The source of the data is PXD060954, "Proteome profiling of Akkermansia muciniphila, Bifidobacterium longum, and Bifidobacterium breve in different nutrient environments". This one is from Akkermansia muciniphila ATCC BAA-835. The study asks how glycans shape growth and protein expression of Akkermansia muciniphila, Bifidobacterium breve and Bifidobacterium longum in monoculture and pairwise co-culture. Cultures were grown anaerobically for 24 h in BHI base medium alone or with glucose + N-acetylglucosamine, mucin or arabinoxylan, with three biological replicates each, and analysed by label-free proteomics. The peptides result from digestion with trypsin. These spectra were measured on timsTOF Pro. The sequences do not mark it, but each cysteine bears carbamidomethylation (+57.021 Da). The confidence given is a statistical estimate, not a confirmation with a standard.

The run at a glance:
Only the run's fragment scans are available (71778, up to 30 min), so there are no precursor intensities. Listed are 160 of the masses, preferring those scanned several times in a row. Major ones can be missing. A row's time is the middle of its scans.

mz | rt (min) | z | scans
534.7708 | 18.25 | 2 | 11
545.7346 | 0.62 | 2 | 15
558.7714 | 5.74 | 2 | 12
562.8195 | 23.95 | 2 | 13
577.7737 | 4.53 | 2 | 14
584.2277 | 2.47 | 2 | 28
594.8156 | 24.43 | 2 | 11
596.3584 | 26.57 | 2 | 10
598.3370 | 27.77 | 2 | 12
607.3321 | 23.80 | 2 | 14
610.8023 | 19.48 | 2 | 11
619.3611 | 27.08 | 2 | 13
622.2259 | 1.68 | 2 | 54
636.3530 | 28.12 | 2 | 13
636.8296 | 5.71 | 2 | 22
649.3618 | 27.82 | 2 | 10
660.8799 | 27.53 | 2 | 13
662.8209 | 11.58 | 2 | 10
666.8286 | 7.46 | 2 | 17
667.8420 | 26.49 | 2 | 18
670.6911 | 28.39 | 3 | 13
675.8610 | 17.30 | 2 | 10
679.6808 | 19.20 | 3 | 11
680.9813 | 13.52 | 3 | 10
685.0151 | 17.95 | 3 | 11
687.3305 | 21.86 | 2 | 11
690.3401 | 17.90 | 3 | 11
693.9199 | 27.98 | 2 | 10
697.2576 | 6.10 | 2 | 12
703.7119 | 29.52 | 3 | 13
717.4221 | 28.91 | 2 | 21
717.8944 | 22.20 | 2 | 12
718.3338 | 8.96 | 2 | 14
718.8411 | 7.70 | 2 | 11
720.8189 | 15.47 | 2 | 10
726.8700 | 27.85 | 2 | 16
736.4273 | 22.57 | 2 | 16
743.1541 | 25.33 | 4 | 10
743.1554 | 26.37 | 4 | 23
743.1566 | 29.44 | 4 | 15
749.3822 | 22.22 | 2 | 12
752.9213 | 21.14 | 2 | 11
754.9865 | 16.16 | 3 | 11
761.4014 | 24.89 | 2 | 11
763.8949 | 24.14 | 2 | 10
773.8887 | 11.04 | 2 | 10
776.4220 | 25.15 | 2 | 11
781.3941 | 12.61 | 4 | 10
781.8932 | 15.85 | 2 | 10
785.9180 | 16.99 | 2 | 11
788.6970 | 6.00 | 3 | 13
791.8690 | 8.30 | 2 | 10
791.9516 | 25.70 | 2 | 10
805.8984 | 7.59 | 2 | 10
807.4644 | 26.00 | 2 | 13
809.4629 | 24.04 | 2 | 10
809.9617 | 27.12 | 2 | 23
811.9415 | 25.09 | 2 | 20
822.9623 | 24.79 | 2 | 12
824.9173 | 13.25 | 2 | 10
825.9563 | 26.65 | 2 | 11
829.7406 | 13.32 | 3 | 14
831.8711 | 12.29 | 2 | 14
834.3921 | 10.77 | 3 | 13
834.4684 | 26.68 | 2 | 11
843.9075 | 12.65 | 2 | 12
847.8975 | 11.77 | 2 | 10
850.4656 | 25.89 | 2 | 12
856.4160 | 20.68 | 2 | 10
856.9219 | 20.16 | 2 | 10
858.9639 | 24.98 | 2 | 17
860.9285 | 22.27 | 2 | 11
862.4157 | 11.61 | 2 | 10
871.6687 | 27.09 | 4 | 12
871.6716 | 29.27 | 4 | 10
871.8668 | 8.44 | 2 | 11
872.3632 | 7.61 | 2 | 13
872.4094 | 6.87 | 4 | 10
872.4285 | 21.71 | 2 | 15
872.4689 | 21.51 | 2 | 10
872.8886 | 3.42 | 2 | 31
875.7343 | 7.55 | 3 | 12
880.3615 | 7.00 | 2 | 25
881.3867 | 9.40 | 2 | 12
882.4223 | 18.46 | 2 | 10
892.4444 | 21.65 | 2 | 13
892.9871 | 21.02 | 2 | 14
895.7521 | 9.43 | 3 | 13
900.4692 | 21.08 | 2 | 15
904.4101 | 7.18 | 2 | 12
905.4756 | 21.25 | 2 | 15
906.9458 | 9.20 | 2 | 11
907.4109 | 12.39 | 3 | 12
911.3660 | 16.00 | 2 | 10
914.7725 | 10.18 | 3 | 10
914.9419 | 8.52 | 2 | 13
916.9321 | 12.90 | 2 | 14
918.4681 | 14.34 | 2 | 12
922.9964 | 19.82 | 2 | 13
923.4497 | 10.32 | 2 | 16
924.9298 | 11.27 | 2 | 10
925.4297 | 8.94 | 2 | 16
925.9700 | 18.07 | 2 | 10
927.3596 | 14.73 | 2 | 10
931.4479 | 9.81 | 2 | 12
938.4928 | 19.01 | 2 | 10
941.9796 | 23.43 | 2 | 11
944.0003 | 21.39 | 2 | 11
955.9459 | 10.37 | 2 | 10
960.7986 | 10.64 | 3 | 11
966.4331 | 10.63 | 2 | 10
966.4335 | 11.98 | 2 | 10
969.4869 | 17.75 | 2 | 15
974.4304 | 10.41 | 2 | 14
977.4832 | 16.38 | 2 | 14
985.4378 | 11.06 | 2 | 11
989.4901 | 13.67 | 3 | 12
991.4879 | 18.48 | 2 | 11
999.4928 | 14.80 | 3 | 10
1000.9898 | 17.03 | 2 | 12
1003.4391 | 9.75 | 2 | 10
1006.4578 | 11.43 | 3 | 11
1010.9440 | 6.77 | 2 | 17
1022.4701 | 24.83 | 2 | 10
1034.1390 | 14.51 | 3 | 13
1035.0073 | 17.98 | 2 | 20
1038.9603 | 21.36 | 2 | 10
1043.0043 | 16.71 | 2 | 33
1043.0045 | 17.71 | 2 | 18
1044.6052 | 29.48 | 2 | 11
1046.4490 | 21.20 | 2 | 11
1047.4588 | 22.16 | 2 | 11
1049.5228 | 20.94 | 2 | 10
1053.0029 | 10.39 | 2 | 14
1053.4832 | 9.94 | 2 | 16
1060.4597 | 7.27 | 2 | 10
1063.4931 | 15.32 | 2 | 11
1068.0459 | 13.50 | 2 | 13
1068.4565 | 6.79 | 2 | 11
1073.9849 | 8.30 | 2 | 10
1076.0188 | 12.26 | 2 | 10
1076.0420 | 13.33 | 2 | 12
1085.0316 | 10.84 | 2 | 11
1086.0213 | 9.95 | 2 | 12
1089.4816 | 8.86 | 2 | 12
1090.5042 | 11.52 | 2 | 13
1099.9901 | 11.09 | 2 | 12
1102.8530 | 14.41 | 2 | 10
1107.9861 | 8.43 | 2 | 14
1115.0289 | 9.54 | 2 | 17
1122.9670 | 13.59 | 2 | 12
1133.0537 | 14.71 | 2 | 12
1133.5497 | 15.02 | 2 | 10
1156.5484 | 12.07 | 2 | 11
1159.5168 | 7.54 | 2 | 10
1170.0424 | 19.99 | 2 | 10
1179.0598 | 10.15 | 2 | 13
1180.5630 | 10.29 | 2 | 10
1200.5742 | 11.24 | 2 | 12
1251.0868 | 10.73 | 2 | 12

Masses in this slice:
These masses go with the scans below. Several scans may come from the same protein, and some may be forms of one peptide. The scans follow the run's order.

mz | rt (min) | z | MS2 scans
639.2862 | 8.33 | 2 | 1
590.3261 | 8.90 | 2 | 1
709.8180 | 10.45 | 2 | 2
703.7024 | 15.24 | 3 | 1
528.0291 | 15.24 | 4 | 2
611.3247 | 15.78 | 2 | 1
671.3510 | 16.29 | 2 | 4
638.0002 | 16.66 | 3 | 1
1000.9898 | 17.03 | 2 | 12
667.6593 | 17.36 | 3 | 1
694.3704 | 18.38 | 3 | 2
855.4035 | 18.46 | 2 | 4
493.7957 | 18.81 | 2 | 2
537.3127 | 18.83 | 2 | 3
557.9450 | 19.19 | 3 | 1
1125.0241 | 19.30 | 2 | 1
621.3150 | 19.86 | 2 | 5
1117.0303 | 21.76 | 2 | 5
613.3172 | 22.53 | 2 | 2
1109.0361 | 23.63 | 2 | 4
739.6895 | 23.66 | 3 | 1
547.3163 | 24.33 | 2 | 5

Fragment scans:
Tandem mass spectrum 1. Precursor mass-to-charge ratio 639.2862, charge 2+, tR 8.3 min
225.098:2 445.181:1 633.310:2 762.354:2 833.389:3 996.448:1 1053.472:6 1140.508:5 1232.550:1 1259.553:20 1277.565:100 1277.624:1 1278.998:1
Peptide call: HSGYAENACLR (0.90)
From: Acyl-[acyl-carrier-protein]--UDP-N-acetylglucosamine O-acyltransferase (lpxA, B2ULY0)
Peaks accounted for: 633.310 y5, 762.354 y6, 833.389 y7, 996.448 y8, 1053.472 y9, 1140.508 y10, 225.098 b2, 445.181 b4, 1277.565 prec

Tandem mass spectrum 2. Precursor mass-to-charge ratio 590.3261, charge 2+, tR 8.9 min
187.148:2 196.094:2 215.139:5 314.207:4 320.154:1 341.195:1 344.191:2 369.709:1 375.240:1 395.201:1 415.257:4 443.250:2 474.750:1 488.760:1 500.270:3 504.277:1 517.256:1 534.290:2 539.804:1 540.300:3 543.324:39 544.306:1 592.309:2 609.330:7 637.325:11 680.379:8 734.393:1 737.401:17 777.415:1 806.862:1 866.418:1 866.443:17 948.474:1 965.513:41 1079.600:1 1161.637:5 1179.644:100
Peptide call: TIVEGHPAVTR (0.99)
From: Acyl-[acyl-carrier-protein]--UDP-N-acetylglucosamine O-acyltransferase (lpxA, B2ULY0)
Peaks accounted for: 375.240 y3, 543.324 y5, 680.379 y6, 737.401 y7, 866.443 y8, 965.513 y9, 539.804 y10++, 215.139 b2, 314.207 b3, 443.250 b4, 500.270 b5, 637.325 b6, 948.474 y9-NH3, 474.750 y9-NH3++, 415.257 a4, 609.330 a6, 1179.644 prec

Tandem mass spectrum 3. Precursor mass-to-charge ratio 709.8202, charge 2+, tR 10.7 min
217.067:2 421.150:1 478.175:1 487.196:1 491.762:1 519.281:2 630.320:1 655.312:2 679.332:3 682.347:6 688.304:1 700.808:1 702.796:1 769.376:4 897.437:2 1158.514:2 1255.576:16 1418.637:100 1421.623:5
Peptide call: YPCTQSYSSAVR (0.99)
From: Deoxyguanosinetriphosphate triphosphohydrolase (Amuc_1847, B2UN51)
Peaks accounted for: 519.281 y5, 682.347 y6, 769.376 y7, 897.437 y8, 1158.514 y10, 1255.576 y11, 421.150 b3, 700.808 prec-H2O++, 487.196 int. PCTQ

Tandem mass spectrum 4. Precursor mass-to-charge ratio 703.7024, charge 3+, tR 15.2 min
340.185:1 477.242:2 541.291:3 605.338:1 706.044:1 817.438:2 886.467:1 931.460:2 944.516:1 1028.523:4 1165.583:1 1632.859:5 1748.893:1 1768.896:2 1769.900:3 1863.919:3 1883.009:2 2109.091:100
Peptide call: PEIHPTAVVHPAAEIADDVK (0.90)
From: Acyl-[acyl-carrier-protein]--UDP-N-acetylglucosamine O-acyltransferase (lpxA, B2ULY0)
Peaks accounted for: 931.460 y9, 1028.523 y10, 1165.583 y11, 1632.859 y16, 1769.900 y17, 1883.009 y18, 340.185 b3, 477.242 b4, 944.516 b9, 541.291 b10++, 817.438 b16++, 1748.893 b17, 1863.919 b18, 2109.091 prec, 605.338 int. PTAVVH

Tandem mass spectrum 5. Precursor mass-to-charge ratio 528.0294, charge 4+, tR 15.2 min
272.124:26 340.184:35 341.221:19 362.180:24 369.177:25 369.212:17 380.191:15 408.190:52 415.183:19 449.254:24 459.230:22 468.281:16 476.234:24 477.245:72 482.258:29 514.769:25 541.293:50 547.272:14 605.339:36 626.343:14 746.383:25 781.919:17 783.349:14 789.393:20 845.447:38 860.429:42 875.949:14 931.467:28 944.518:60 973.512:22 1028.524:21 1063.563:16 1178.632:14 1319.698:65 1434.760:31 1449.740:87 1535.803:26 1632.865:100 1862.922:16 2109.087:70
Same neutral mass as scan 4, in a different charge state and at about the same time. Recurring here: scan 4's b3, b4, b9, b10++, y9, y10 and y16.
Peptide call: PEIHPTAVVHPAAEIADDVK (0.99)
From: Acyl-[acyl-carrier-protein]--UDP-N-acetylglucosamine O-acyltransferase (lpxA, B2ULY0)
Peaks accounted for: 476.234 y4, 547.272 y5, 789.393 y7, 860.429 y8, 931.467 y9, 1028.524 y10, 514.769 y10++, 1434.760 y14, 1535.803 y15, 1632.865 y16, 340.184 b3, 477.245 b4, 746.383 b7, 845.447 b8, 944.518 b9, 541.293 b10++, 1178.632 b11, 1449.740 b14, 781.919 b15++, 459.230 b4-H2O, 1063.563 b10-H2O, 2109.087 prec, 272.124 int. AAE, 362.180 int. EIH-H2O, 369.177 int. PAAE, 369.212 int. PTAV, 380.191 int. EIH, 415.183 int. IADD, 468.281 int. PTAVV, 482.258 int. PAAEI, 605.339 int. PTAVVH

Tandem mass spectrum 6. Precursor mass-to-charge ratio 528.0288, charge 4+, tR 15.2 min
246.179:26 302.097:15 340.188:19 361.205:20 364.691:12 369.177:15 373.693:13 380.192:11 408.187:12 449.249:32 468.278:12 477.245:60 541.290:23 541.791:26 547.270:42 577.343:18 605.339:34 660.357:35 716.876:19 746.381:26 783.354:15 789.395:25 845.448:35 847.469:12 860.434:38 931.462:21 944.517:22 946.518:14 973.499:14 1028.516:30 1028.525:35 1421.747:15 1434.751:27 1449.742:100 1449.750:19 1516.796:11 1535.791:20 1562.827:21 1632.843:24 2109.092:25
Same neutral mass as scan 4, at another charge and at about the same time. Shared peaks include that scan's b3, b4, b9, b10++, y9, y10 and y16.
Peptide call: PEIHPTAVVHPAAEIADDVK (0.99)
From: Acyl-[acyl-carrier-protein]--UDP-N-acetylglucosamine O-acyltransferase (lpxA, B2ULY0)
Peaks accounted for: 246.179 y2, 361.205 y3, 547.270 y5, 660.357 y6, 789.395 y7, 860.434 y8, 931.462 y9, 1028.525 y10, 1434.751 y14, 1535.791 y15, 1632.843 y16, 340.188 b3, 477.245 b4, 746.381 b7, 373.693 b7++, 845.448 b8, 944.517 b9, 541.290 b10++, 1449.750 b14, 1562.827 b15, 364.691 b7-H2O++, 449.249 a4, 1421.747 a14, 2109.092 prec, 302.097 int. ADD, 369.177 int. PAAE, 380.192 int. EIH, 468.278 int. PTAVV, 605.339 int. PTAVVH, 541.791 b10++ M+1

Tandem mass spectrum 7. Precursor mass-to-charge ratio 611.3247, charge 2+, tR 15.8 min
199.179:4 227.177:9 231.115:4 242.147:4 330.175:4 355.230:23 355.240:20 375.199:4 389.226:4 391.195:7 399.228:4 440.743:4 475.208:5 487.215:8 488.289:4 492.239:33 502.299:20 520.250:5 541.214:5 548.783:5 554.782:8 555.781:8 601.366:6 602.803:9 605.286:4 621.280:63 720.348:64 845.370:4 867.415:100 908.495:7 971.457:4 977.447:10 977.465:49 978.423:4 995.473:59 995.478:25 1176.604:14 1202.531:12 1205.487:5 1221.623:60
Peptide call: IIQFVETSER (0.99)
From: Acyl-[acyl-carrier-protein]--UDP-N-acetylglucosamine O-acyltransferase (lpxA, B2ULY0)
Peaks accounted for: 391.195 y3, 492.239 y4, 621.280 y5, 720.348 y6, 867.415 y7, 995.478 y8, 554.782 y9++, 227.177 b2, 355.230 b3, 502.299 b4, 601.366 b5, 475.208 y4-NH3, 977.465 y8-H2O, 199.179 a2, 602.803 prec-NH3++, 242.147 int. IQ, 375.199 int. QFV

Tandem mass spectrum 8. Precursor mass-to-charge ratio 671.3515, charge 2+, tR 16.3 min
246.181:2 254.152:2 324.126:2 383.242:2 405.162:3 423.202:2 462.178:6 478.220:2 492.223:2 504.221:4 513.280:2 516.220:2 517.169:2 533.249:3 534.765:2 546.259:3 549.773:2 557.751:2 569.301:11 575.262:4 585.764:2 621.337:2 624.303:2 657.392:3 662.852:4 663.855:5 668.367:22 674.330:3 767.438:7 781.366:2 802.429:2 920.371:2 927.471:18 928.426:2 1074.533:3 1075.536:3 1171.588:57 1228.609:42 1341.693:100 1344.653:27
Peptide call: IGPFCVVGEHVK (0.99)
From: Acyl-[acyl-carrier-protein]--UDP-N-acetylglucosamine O-acyltransferase (lpxA, B2ULY0)
Peaks accounted for: 246.181 y2, 383.242 y3, 569.301 y5, 668.367 y6, 767.438 y7, 927.471 y8, 1074.533 y9, 1171.588 y10, 1228.609 y11, 575.262 b5, 674.330 b6, 1341.693 prec, 324.126 int. GEH, 462.178 int. GPFC, 1075.536 y9 M+1

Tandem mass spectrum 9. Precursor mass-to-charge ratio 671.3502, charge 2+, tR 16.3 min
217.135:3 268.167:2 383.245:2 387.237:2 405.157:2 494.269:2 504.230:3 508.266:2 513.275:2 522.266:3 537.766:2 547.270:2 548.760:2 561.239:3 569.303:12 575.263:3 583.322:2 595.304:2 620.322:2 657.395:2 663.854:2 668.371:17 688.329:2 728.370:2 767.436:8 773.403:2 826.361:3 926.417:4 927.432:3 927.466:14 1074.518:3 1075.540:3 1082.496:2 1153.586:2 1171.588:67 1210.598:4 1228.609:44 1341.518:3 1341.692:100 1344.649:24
Same precursor as scan 8 and at about the same time. Shared peaks include that scan's b5, y3, y5, y6, y7, y8, y10 and y11.
Peptide call: IGPFCVVGEHVK (0.99)
From: Acyl-[acyl-carrier-protein]--UDP-N-acetylglucosamine O-acyltransferase (lpxA, B2ULY0)
Peaks accounted for: 383.245 y3, 569.303 y5, 668.371 y6, 767.436 y7, 927.466 y8, 537.766 y9++, 1171.588 y10, 1228.609 y11, 268.167 b3, 575.263 b5, 773.403 b7, 548.760 b10++, 494.269 y4-H2O, 1153.586 y10-H2O, 1210.598 y11-H2O, 547.270 a5, 1341.692 prec, 405.157 int. PFC, 504.230 int. PFCV

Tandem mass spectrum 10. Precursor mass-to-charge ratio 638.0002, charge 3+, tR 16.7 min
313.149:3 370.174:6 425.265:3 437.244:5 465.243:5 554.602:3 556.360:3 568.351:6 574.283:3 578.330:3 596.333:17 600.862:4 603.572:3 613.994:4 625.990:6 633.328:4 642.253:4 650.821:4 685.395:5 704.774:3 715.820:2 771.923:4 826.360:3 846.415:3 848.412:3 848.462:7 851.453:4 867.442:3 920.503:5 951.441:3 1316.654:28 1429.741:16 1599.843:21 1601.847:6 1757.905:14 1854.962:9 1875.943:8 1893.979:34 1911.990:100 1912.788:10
Peptide call: no confident match

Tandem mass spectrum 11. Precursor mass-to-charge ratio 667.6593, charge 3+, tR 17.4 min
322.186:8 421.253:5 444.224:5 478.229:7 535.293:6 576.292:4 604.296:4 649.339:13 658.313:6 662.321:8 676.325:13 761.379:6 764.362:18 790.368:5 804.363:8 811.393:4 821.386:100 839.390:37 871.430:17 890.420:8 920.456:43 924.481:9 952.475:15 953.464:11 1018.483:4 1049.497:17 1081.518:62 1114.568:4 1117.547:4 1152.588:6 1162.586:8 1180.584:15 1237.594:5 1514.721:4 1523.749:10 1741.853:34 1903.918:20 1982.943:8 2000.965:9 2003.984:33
Peptide call: YKGEPTYLEVGDNNVFR (0.99)
From: Acyl-[acyl-carrier-protein]--UDP-N-acetylglucosamine O-acyltransferase (lpxA, B2ULY0)
Peaks accounted for: 322.186 y2, 421.253 y3, 535.293 y4, 649.339 y5, 764.362 y6, 821.386 y7, 920.456 y8, 1049.497 y9, 1162.586 y10, 1523.749 y13, 478.229 b4, 676.325 b6, 839.390 b7, 952.475 b8, 1081.518 b9, 1180.584 b10, 1237.594 b11, 804.363 y7-NH3, 658.313 b6-H2O, 811.393 a7, 924.481 a8, 1152.588 a10, 2000.965 prec, 604.296 int. PTYLE

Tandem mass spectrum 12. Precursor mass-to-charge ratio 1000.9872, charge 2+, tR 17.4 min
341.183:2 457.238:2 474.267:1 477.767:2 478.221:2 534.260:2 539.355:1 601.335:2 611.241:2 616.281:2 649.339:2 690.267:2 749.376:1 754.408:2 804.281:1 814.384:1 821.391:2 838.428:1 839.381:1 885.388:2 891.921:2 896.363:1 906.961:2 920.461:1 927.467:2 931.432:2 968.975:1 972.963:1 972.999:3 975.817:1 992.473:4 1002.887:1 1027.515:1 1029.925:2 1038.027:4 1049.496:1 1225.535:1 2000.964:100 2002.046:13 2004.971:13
Same neutral mass as scan 11, in a different charge state and at about the same time. The peaks in common include scan 11's b4, b7, y5, y7, y8 and y9.
Peptide call: YKGEPTYLEVGDNNVFR (0.90)
From: Acyl-[acyl-carrier-protein]--UDP-N-acetylglucosamine O-acyltransferase (lpxA, B2ULY0)
Peaks accounted for: 649.339 y5, 821.391 y7, 920.461 y8, 1049.496 y9, 478.221 b4, 839.381 b7, 992.473 prec-NH3++, 2000.964 prec

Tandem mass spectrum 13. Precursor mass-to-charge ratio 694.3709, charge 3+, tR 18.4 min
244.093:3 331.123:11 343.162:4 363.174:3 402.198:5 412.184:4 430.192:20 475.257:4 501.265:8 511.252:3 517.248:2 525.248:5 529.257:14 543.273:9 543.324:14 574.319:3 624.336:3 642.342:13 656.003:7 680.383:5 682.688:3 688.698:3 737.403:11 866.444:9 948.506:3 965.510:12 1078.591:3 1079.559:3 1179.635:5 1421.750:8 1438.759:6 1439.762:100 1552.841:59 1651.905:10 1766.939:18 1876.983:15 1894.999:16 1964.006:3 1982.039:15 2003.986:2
Relative to scan 2, this peptide measures about 901.45 Da heavier. Shared peaks include that scan's y5, y6, y7, y8 and y9.
Peptide call: VSQDVLPYTIVEGHPAVTR (0.99)
From: Acyl-[acyl-carrier-protein]--UDP-N-acetylglucosamine O-acyltransferase (lpxA, B2ULY0)
Peaks accounted for: 543.324 y5, 680.383 y6, 737.403 y7, 866.444 y8, 965.510 y9, 1078.591 y10, 1179.635 y11, 1439.762 y13, 1552.841 y14, 1651.905 y15, 1766.939 y16, 1894.999 y17, 1982.039 y18, 430.192 b4, 529.257 b5, 642.342 b6, 1421.750 y13-H2O, 1876.983 y17-H2O, 1964.006 y18-H2O, 412.184 b4-H2O, 511.252 b5-H2O, 624.336 b6-H2O, 402.198 a4, 501.265 a5, 688.698 prec-NH3+++, 244.093 int. QD, 331.123 int. SQD, 343.162 int. QDV, 363.174 int. GHPA, 574.319 int. PYTIV

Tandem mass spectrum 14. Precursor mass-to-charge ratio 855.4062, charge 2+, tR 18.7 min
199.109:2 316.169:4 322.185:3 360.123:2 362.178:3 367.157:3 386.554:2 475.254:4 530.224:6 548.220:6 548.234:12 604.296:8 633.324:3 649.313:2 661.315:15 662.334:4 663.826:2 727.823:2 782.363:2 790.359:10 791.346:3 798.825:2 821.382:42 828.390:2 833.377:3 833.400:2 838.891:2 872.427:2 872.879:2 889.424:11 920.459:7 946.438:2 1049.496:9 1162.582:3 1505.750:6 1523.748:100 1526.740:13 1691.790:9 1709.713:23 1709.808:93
Relative to scan 11, the neutral mass is about 291.16 Da lighter. Recurring here: scan 11's y2, y7, y8, y9, y10 and y13. Moved by the same mass: scan 11's b7 to 548.234 (b5 here), b8 to 661.315 (b6 here), b9 to 790.359 (b7 here), b10 to 889.424 (b8 here), b11 to 946.438 (b9 here).
Peptide call: GEPTYLEVGDNNVFR (0.99)
From: Acyl-[acyl-carrier-protein]--UDP-N-acetylglucosamine O-acyltransferase (lpxA, B2ULY0)
Peaks accounted for: 322.185 y2, 821.382 y7, 920.459 y8, 1049.496 y9, 1162.582 y10, 1523.748 y13, 548.234 b5, 661.315 b6, 790.359 b7, 889.424 b8, 946.438 b9, 1505.750 y13-H2O, 367.157 b4-H2O, 530.224 b5-H2O, 633.324 a6, 1709.808 prec, 475.254 int. PTYL, 604.296 int. PTYLE

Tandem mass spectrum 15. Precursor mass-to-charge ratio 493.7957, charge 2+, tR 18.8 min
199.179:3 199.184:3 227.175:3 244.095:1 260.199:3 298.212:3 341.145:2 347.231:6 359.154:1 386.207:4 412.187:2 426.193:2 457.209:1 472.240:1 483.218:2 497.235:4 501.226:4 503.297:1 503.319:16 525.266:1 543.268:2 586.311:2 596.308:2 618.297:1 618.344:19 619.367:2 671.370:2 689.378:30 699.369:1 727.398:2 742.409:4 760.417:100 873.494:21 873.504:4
Peptide call: LLAADGVSLK (0.99)
From: Catalase (Amuc_2070, B2UPA8)
Peaks accounted for: 260.199 y2, 347.231 y3, 503.319 y5, 618.344 y6, 689.378 y7, 760.417 y8, 873.504 y9, 227.175 b2, 298.212 b3, 727.398 b8, 671.370 y7-H2O, 742.409 y8-H2O, 199.179 a2, 359.154 int. DGVS

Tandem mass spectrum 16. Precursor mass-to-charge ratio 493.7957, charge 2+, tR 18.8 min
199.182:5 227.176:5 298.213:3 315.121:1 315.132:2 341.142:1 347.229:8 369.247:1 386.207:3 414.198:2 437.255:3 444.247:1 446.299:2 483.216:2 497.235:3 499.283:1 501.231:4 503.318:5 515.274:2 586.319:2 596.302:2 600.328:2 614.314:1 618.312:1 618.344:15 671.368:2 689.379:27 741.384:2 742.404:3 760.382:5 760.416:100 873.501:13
The same precursor as scan 15 and at about the same time. The peaks in common include scan 15's b2, b3, y3, y5, y6, y7, y8 and y9.
Peptide call: LLAADGVSLK (0.99)
From: Catalase (Amuc_2070, B2UPA8)
Peaks accounted for: 347.229 y3, 446.299 y4, 503.318 y5, 618.344 y6, 689.379 y7, 760.416 y8, 873.501 y9, 437.255 y9++, 227.176 b2, 298.213 b3, 369.247 b4, 600.328 y6-H2O, 671.368 y7-H2O, 742.404 y8-H2O, 199.182 a2, 315.132 int. AADG

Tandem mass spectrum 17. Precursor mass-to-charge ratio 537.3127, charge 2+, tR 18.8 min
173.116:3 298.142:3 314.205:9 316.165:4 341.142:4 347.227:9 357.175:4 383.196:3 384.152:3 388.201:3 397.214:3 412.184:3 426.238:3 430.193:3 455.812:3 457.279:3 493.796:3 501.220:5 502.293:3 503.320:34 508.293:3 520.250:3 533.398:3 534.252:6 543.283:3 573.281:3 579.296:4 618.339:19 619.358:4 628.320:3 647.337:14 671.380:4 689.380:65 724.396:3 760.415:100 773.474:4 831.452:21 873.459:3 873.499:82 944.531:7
Relative to scan 15, this peptide measures about 87.03 Da heavier. Shared peaks include that scan's y3, y5, y6, y7, y8 and y9. Shifted by that mass: scan 15's b2 to 314.205 (b3 here).
Peptide call: SLLAADGVSLK (0.99)
From: Catalase (Amuc_2070, B2UPA8)
Peaks accounted for: 347.227 y3, 503.320 y5, 618.339 y6, 689.380 y7, 760.415 y8, 873.499 y9, 493.796 y10++, 314.205 b3, 628.320 b7

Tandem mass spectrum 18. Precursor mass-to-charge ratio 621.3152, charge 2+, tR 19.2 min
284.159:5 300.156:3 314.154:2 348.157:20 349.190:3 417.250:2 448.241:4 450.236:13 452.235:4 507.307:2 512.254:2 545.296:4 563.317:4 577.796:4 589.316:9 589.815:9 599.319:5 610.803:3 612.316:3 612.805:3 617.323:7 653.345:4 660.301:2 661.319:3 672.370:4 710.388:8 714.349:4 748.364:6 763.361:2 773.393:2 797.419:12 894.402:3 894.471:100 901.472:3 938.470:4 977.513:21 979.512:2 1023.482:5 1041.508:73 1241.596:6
Peptide call: SLM[+15.9949]PSFITAMK (0.98)
From: Catalase (Amuc_2070, B2UPA8)
Peaks accounted for: 349.190 y3, 450.236 y4, 563.317 y5, 710.388 y6, 797.419 y7, 894.471 y8, 1041.508 y9, 577.796 y10++, 348.157 b3, 977.513 y9-CH4SO, 512.254 y9-H2O++, 284.159 b3-CH4SO, 589.316 prec-CH4SO++, 612.805 prec-NH3++, 617.323 int. PSFITA, 589.815 prec-CH4SO++ M+1

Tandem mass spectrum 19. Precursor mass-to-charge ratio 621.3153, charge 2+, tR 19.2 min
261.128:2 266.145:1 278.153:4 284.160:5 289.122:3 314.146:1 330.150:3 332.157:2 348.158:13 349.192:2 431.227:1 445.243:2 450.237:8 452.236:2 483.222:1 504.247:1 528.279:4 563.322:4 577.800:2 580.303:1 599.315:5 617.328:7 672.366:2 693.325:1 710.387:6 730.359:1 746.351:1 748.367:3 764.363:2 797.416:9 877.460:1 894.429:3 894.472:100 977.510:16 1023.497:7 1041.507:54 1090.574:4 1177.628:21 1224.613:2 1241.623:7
Same precursor as scan 18 and at about the same time. Shared peaks include scan 18's y3, y4, y5, y6, y7, y8, y9 and y10++.
Peptide call: SLM[+15.9949]PSFITAMK (0.98)
From: Catalase (Amuc_2070, B2UPA8)
Peaks accounted for: 278.153 y2, 349.192 y3, 450.237 y4, 563.322 y5, 710.387 y6, 797.416 y7, 894.472 y8, 1041.507 y9, 577.800 y10++, 348.158 b3, 261.128 y2-NH3, 977.510 y9-CH4SO, 1023.497 y9-H2O, 284.160 b3-CH4SO, 330.150 b3-H2O, 1241.623 prec, 332.157 int. PSF, 445.243 int. PSFI, 617.328 int. PSFITA

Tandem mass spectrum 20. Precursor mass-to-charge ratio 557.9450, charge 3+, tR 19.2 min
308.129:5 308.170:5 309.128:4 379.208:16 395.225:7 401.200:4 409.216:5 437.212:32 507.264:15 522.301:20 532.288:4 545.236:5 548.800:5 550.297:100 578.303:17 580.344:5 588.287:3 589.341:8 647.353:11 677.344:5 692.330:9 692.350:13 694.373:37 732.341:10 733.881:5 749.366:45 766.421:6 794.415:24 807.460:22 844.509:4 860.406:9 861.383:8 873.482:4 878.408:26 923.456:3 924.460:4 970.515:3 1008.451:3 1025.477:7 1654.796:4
Peptide call: HGLELPFEGNAQGFR (0.99)
From: Deoxyguanosinetriphosphate triphosphohydrolase (Amuc_1847, B2UN51)
Peaks accounted for: 379.208 y3, 507.264 y4, 578.303 y5, 692.350 y6, 749.366 y7, 878.408 y8, 1025.477 y9, 308.170 b3, 437.212 b4, 550.297 b5, 647.353 b6, 794.415 b7, 923.456 b8, 732.341 y7-NH3, 860.406 y8-H2O, 861.383 y8-NH3, 1008.451 y9-NH3, 532.288 b5-H2O, 409.216 a4, 522.301 a5, 766.421 a7, 545.236 int. PFEGN, 924.460 b8 M+1
Another precursor seems to contribute: SGYIDALTFK, charge 2, m/z 557.79; its peaks: 395.225 y3, 694.373 y6, 807.460 y7, 970.515 y8

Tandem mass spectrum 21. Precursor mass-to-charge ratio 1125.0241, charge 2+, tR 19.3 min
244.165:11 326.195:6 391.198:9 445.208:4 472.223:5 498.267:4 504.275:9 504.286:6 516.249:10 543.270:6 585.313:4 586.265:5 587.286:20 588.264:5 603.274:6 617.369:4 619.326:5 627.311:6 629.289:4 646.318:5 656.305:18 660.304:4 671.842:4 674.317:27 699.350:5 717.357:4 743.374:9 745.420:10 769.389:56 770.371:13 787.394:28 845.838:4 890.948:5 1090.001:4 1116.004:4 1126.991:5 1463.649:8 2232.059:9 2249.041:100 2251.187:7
Peptide call: AMLEAASLPQDM[+15.9949]DDAGLLM[+15.9949]PK (0.99)
From: Catalase (Amuc_2070, B2UPA8)
Peaks accounted for: 244.165 y2, 391.198 y3, 504.286 y4, 617.369 y5, 745.420 y7, 445.208 b4, 516.249 b5, 587.286 b6, 674.317 b7, 787.394 b8, 656.305 b7-H2O, 769.389 b8-H2O, 646.318 a7, 1116.004 prec-H2O++, 2249.041 prec

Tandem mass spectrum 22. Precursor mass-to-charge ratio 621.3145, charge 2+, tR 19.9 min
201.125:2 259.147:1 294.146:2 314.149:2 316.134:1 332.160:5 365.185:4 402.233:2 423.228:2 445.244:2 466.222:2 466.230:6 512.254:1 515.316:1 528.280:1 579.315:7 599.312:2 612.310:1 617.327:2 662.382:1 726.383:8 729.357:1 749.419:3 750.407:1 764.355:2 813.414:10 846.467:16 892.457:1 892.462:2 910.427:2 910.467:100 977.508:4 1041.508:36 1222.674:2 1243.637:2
Peptide call: SLMPSFITAM[+15.9949]K (0.99)
From: Catalase (Amuc_2070, B2UPA8)
Peaks accounted for: 294.146 y2, 365.185 y3, 466.230 y4, 579.315 y5, 726.383 y6, 813.414 y7, 910.467 y8, 1041.508 y9, 201.125 b2, 332.160 b3, 402.233 y4-CH4SO, 515.316 y5-CH4SO, 662.382 y6-CH4SO, 749.419 y7-CH4SO, 846.467 y8-CH4SO, 892.462 y8-H2O, 977.508 y9-CH4SO, 512.254 y9-H2O++, 314.149 b3-H2O, 612.310 prec-H2O++, 316.134 int. MPS, 445.244 int. PSFI, 617.327 int. PSFITA

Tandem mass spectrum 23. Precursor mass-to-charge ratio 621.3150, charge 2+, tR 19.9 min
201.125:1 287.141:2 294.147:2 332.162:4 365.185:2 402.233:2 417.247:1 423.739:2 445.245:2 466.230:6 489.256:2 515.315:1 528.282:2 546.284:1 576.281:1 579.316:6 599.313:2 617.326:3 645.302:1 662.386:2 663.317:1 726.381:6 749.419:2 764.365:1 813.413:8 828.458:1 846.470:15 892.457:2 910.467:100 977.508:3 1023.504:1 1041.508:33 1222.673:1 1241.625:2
The same precursor as scan 22 and at about the same time. The peaks in common include scan 22's y2, y3, y4, y5, y6, y7, y8 and y9.
Peptide call: SLMPSFITAM[+15.9949]K (0.99)
From: Catalase (Amuc_2070, B2UPA8)
Peaks accounted for: 294.147 y2, 365.185 y3, 466.230 y4, 579.316 y5, 726.381 y6, 813.413 y7, 910.467 y8, 1041.508 y9, 201.125 b2, 332.162 b3, 663.317 b6, 402.233 y4-CH4SO, 515.315 y5-CH4SO, 662.386 y6-CH4SO, 749.419 y7-CH4SO, 846.470 y8-CH4SO, 892.457 y8-H2O, 977.508 y9-CH4SO, 1023.504 y9-H2O, 645.302 b6-H2O, 1241.625 prec, 445.245 int. PSFI, 617.326 int. PSFITA

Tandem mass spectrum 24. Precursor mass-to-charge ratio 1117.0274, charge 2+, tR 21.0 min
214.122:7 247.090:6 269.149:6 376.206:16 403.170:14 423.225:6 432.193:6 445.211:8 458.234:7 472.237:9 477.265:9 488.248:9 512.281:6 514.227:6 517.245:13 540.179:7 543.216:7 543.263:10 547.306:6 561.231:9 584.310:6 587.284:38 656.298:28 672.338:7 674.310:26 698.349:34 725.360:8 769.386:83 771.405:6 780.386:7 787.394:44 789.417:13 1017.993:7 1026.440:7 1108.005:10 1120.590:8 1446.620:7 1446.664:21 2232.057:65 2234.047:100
Peptide call: AMLEAASLPQDMDDAGLLM[+15.9949]PK (0.35); AMLEAASLPQDM[+15.9949]DDAGLLMPK (0.25)
Same sequence; the site is what is uncertain.
From: Catalase (Amuc_2070, B2UPA8), if the peptide is right
Fragments explained for the leading candidate: 1446.664 y13, 780.386 y14++, 445.211 b4, 587.284 b6, 674.310 b7, 787.394 b8, 656.298 b7-H2O, 769.386 b8-H2O, 1108.005 prec-H2O++

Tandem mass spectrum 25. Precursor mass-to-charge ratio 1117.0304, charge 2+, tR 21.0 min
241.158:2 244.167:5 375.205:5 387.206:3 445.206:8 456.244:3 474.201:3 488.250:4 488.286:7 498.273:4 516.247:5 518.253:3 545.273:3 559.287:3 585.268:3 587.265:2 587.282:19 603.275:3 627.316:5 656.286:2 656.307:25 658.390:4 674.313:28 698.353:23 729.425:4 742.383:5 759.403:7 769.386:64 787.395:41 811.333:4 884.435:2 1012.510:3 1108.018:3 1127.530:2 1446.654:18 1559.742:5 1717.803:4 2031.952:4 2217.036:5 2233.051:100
Compared with scan 21, this peptide measures about 15.99 Da lighter. The peaks in common include scan 21's b4, b5, b6, b7, b8 and y2. Shifted by that mass: that scan's y3 to 375.205, y7 to 729.425.
Peptide call: AMLEAASLPQDM[+15.9949]DDAGLLMPK (0.99)
From: Catalase (Amuc_2070, B2UPA8)
Peaks accounted for: 244.167 y2, 375.205 y3, 488.286 y4, 658.390 y6, 729.425 y7, 1446.654 y13, 1559.742 y14, 1717.803 y16, 445.206 b4, 516.247 b5, 587.282 b6, 674.313 b7, 787.395 b8, 1012.510 b10, 1127.530 b11, 656.307 b7-H2O, 769.386 b8-H2O, 488.250 a5, 559.287 a6, 759.403 a8, 1108.018 prec-H2O++, 2233.051 prec

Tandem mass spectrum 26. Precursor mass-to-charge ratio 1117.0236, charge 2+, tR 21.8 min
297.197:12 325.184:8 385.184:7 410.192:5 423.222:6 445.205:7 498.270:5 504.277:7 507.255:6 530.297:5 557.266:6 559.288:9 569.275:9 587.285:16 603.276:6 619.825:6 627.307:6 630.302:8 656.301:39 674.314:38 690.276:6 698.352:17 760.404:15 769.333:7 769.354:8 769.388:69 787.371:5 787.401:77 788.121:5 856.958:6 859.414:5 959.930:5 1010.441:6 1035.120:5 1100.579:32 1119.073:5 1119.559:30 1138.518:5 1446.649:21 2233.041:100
The same precursor as scan 25. A modification may sit on another residue here, which would move the fragments between the two sites. Recurring here: that scan's b4, b6, b7, b8 and y13.
Peptide call: AMLEAASLPQDMDDAGLLM[+15.9949]PK (0.85); AMLEAASLPQDM[+15.9949]DDAGLLMPK (0.05)
Same sequence; the site is what is uncertain.
From: Catalase (Amuc_2070, B2UPA8)
Fragments explained for the leading candidate: 504.277 y4, 1446.649 y13, 859.414 y16++, 445.205 b4, 587.285 b6, 674.314 b7, 787.401 b8, 569.275 b6-H2O, 656.301 b7-H2O, 769.388 b8-H2O, 559.288 a6, 2233.041 prec

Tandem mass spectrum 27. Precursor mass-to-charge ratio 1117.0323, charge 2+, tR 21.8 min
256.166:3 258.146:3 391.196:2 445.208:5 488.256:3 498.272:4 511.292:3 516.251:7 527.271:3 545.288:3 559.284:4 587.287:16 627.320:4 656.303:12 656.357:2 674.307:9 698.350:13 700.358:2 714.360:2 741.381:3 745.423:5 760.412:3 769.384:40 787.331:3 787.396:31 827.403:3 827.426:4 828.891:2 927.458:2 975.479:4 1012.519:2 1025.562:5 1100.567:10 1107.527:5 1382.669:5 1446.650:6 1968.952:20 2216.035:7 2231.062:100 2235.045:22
The same precursor as scan 25. A modification may sit on another residue here, which would move the fragments between the two sites. Shared peaks include scan 25's b4, b5, b6, b7, b8, b10 and y13.
Peptide call: AMLEAASLPQDMDDAGLLM[+15.9949]PK (0.90)
From: Catalase (Amuc_2070, B2UPA8)
Peaks accounted for: 391.196 y3, 745.423 y7, 975.479 y9, 1446.650 y13, 445.208 b4, 516.251 b5, 587.287 b6, 674.307 b7, 787.396 b8, 1012.519 b10, 656.303 b7-H2O, 769.384 b8-H2O, 559.284 a6

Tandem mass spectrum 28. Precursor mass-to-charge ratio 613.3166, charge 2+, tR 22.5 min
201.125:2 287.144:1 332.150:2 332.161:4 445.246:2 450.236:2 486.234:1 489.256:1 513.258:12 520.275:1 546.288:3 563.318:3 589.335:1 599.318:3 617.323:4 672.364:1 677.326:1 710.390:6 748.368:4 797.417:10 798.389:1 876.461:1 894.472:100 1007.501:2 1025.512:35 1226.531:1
Against scan 22, the neutral mass is about 16.00 Da lighter. The peaks in common include that scan's b2 and b3. Moved by the same mass: that scan's y4 to 450.236, y5 to 563.318, y6 to 710.390, y7 to 797.417, y8 to 894.472.
Peptide call: SLMPSFITAMK (0.99)
From: Catalase (Amuc_2070, B2UPA8)
Peaks accounted for: 450.236 y4, 563.318 y5, 710.390 y6, 797.417 y7, 894.472 y8, 1025.512 y9, 513.258 y9++, 201.125 b2, 332.161 b3, 546.288 y5-NH3, 876.461 y8-H2O, 1007.501 y9-H2O, 445.246 int. PSFI, 617.323 int. PSFITA

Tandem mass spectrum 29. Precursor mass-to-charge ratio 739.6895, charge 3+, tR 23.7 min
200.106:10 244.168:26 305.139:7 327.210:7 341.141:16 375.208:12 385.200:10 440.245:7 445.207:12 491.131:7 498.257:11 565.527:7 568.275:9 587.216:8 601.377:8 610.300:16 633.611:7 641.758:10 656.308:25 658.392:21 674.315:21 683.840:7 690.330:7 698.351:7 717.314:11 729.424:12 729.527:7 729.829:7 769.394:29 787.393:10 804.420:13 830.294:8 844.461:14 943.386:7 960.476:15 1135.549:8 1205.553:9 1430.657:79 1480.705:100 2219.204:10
Against scan 26, this peptide measures about 15.99 Da lighter. Recurring here: scan 26's b4, b7 and b8. Shifted by that mass: scan 26's y13 to 1430.657.
Peptide call: AMLEAASLPQDMDDAGLLMPK (0.99)
From: Catalase (Amuc_2070, B2UPA8)
Peaks accounted for: 244.168 y2, 375.208 y3, 601.377 y5, 658.392 y6, 729.424 y7, 844.461 y8, 1205.553 y11, 1430.657 y13, 445.207 b4, 674.315 b7, 787.393 b8, 656.308 b7-H2O, 769.394 b8-H2O, 341.141 int. PQD

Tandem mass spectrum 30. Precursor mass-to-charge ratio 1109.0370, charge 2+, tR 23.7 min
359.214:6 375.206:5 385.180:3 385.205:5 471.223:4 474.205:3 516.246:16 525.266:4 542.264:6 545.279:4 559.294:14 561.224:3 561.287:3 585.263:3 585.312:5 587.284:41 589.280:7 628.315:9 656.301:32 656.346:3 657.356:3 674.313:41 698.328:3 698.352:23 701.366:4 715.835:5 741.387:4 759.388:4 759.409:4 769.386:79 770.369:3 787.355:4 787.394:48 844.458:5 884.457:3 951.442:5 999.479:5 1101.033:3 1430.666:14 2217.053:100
The same neutral mass as scan 29, at another charge and at about the same time. Shared peaks include scan 29's b7, b8, y3, y8 and y13.
Peptide call: AMLEAASLPQDMDDAGLLMPK (0.90)
From: Catalase (Amuc_2070, B2UPA8)
Peaks accounted for: 375.206 y3, 844.458 y8, 1430.666 y13, 715.835 y13++, 951.442 y18++, 516.246 b5, 587.284 b6, 674.313 b7, 787.394 b8, 884.457 b9, 999.479 y19-NH3++, 656.301 b7-H2O, 769.386 b8-H2O, 759.409 a8, 2217.053 prec, 385.205 int. LEAA

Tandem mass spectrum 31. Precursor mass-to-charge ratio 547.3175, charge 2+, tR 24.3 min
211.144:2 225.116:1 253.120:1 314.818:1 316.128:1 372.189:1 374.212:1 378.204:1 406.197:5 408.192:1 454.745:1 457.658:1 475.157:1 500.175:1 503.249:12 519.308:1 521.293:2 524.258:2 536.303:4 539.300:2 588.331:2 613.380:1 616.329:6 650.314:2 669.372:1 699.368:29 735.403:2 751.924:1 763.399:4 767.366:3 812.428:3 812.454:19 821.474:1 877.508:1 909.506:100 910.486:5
Peptide call: AIPLYELFK (0.99)
From: D-aminoacyl-tRNA deacylase (dtd, B2UQS5)
Peaks accounted for: 536.303 y4, 699.368 y5, 812.454 y6, 909.506 y7, 669.372 b6-H2O, 211.144 int. IP, 406.197 int. LYE, 503.249 int. PLYE, 763.399 int. PLYELF

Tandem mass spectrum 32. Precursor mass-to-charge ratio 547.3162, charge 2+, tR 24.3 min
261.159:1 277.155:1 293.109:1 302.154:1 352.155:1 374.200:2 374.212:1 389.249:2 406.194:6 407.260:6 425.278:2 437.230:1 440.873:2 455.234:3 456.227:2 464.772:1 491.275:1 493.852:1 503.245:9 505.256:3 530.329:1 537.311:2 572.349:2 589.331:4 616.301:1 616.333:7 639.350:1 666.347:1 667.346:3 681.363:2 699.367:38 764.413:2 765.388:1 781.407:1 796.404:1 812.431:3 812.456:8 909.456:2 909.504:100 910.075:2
The same precursor as scan 31 and at about the same time. Shared peaks include scan 31's y5, y6 and y7.
Peptide call: AIPLYELFK (0.99)
From: D-aminoacyl-tRNA deacylase (dtd, B2UQS5)
Peaks accounted for: 407.260 y3, 699.367 y5, 812.456 y6, 909.504 y7, 277.155 y2-NH3, 681.363 y5-H2O, 261.159 int. LF, 616.333 int. PLYEL

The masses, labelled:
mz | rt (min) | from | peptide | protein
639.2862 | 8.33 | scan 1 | HSGYAENACLR | lpxA
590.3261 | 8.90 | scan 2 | TIVEGHPAVTR | lpxA
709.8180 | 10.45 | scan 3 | YPCTQSYSSAVR | Deoxyguanosinetriphosphate triphosphohydrolase (B2UN51)
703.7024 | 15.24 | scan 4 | PEIHPTAVVHPAAEIADDVK | lpxA
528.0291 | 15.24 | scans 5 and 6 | PEIHPTAVVHPAAEIADDVK | lpxA
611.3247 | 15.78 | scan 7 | IIQFVETSER | lpxA
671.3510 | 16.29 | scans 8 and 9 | IGPFCVVGEHVK | lpxA
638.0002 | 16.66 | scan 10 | unlabelled | -
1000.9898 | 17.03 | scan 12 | YKGEPTYLEVGDNNVFR | lpxA
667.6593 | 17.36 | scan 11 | YKGEPTYLEVGDNNVFR | lpxA
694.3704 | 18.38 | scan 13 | VSQDVLPYTIVEGHPAVTR | lpxA
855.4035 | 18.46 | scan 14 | GEPTYLEVGDNNVFR | lpxA
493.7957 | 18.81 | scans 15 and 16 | LLAADGVSLK | Catalase (B2UPA8)
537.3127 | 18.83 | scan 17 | SLLAADGVSLK | Catalase (B2UPA8)
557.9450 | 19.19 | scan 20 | HGLELPFEGNAQGFR | Deoxyguanosinetriphosphate triphosphohydrolase (B2UN51)
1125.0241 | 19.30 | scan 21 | AMLEAASLPQDM[+15.9949]DDAGLLM[+15.9949]PK | Catalase (B2UPA8)
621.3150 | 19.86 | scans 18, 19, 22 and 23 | SLMPSFITAM[+15.9949]K | Catalase (B2UPA8)
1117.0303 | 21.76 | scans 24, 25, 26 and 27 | AMLEAASLPQDM[+15.9949]DDAGLLMPK | Catalase (B2UPA8)
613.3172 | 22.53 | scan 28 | SLMPSFITAMK | Catalase (B2UPA8)
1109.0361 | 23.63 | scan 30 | AMLEAASLPQDMDDAGLLMPK | Catalase (B2UPA8)
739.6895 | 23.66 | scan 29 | AMLEAASLPQDMDDAGLLMPK | Catalase (B2UPA8)
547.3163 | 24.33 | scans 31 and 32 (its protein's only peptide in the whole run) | AIPLYELFK | dtd (rests on one peptide)

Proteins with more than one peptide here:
- Scans 1, 2, 4, 5, 6, 7, 8, 9, 11, 12, 13 and 14: 8 peptides of Acyl-[acyl-carrier-protein]--UDP-N-acetylglucosamine O-acyltransferase (lpxA, B2ULY0). These scans cover residues 2-33, 73-89, 172-190, 234-244 and 246-255 of its 259 residues.
- Scans 3 and 20: 2 peptides of Deoxyguanosinetriphosphate triphosphohydrolase (Amuc_1847, B2UN51). These scans cover residues 134-148 and 175-186 of its 439 residues.
- Scans 15, 16, 17, 18, 19, 21, 22, 23, 25, 26, 27, 28, 29 and 30: 4 peptides of Catalase (Amuc_2070, B2UPA8). These scans cover residues 600-610, 701-721 and 725-735 of its 751 residues. Scan 24 may belong here too.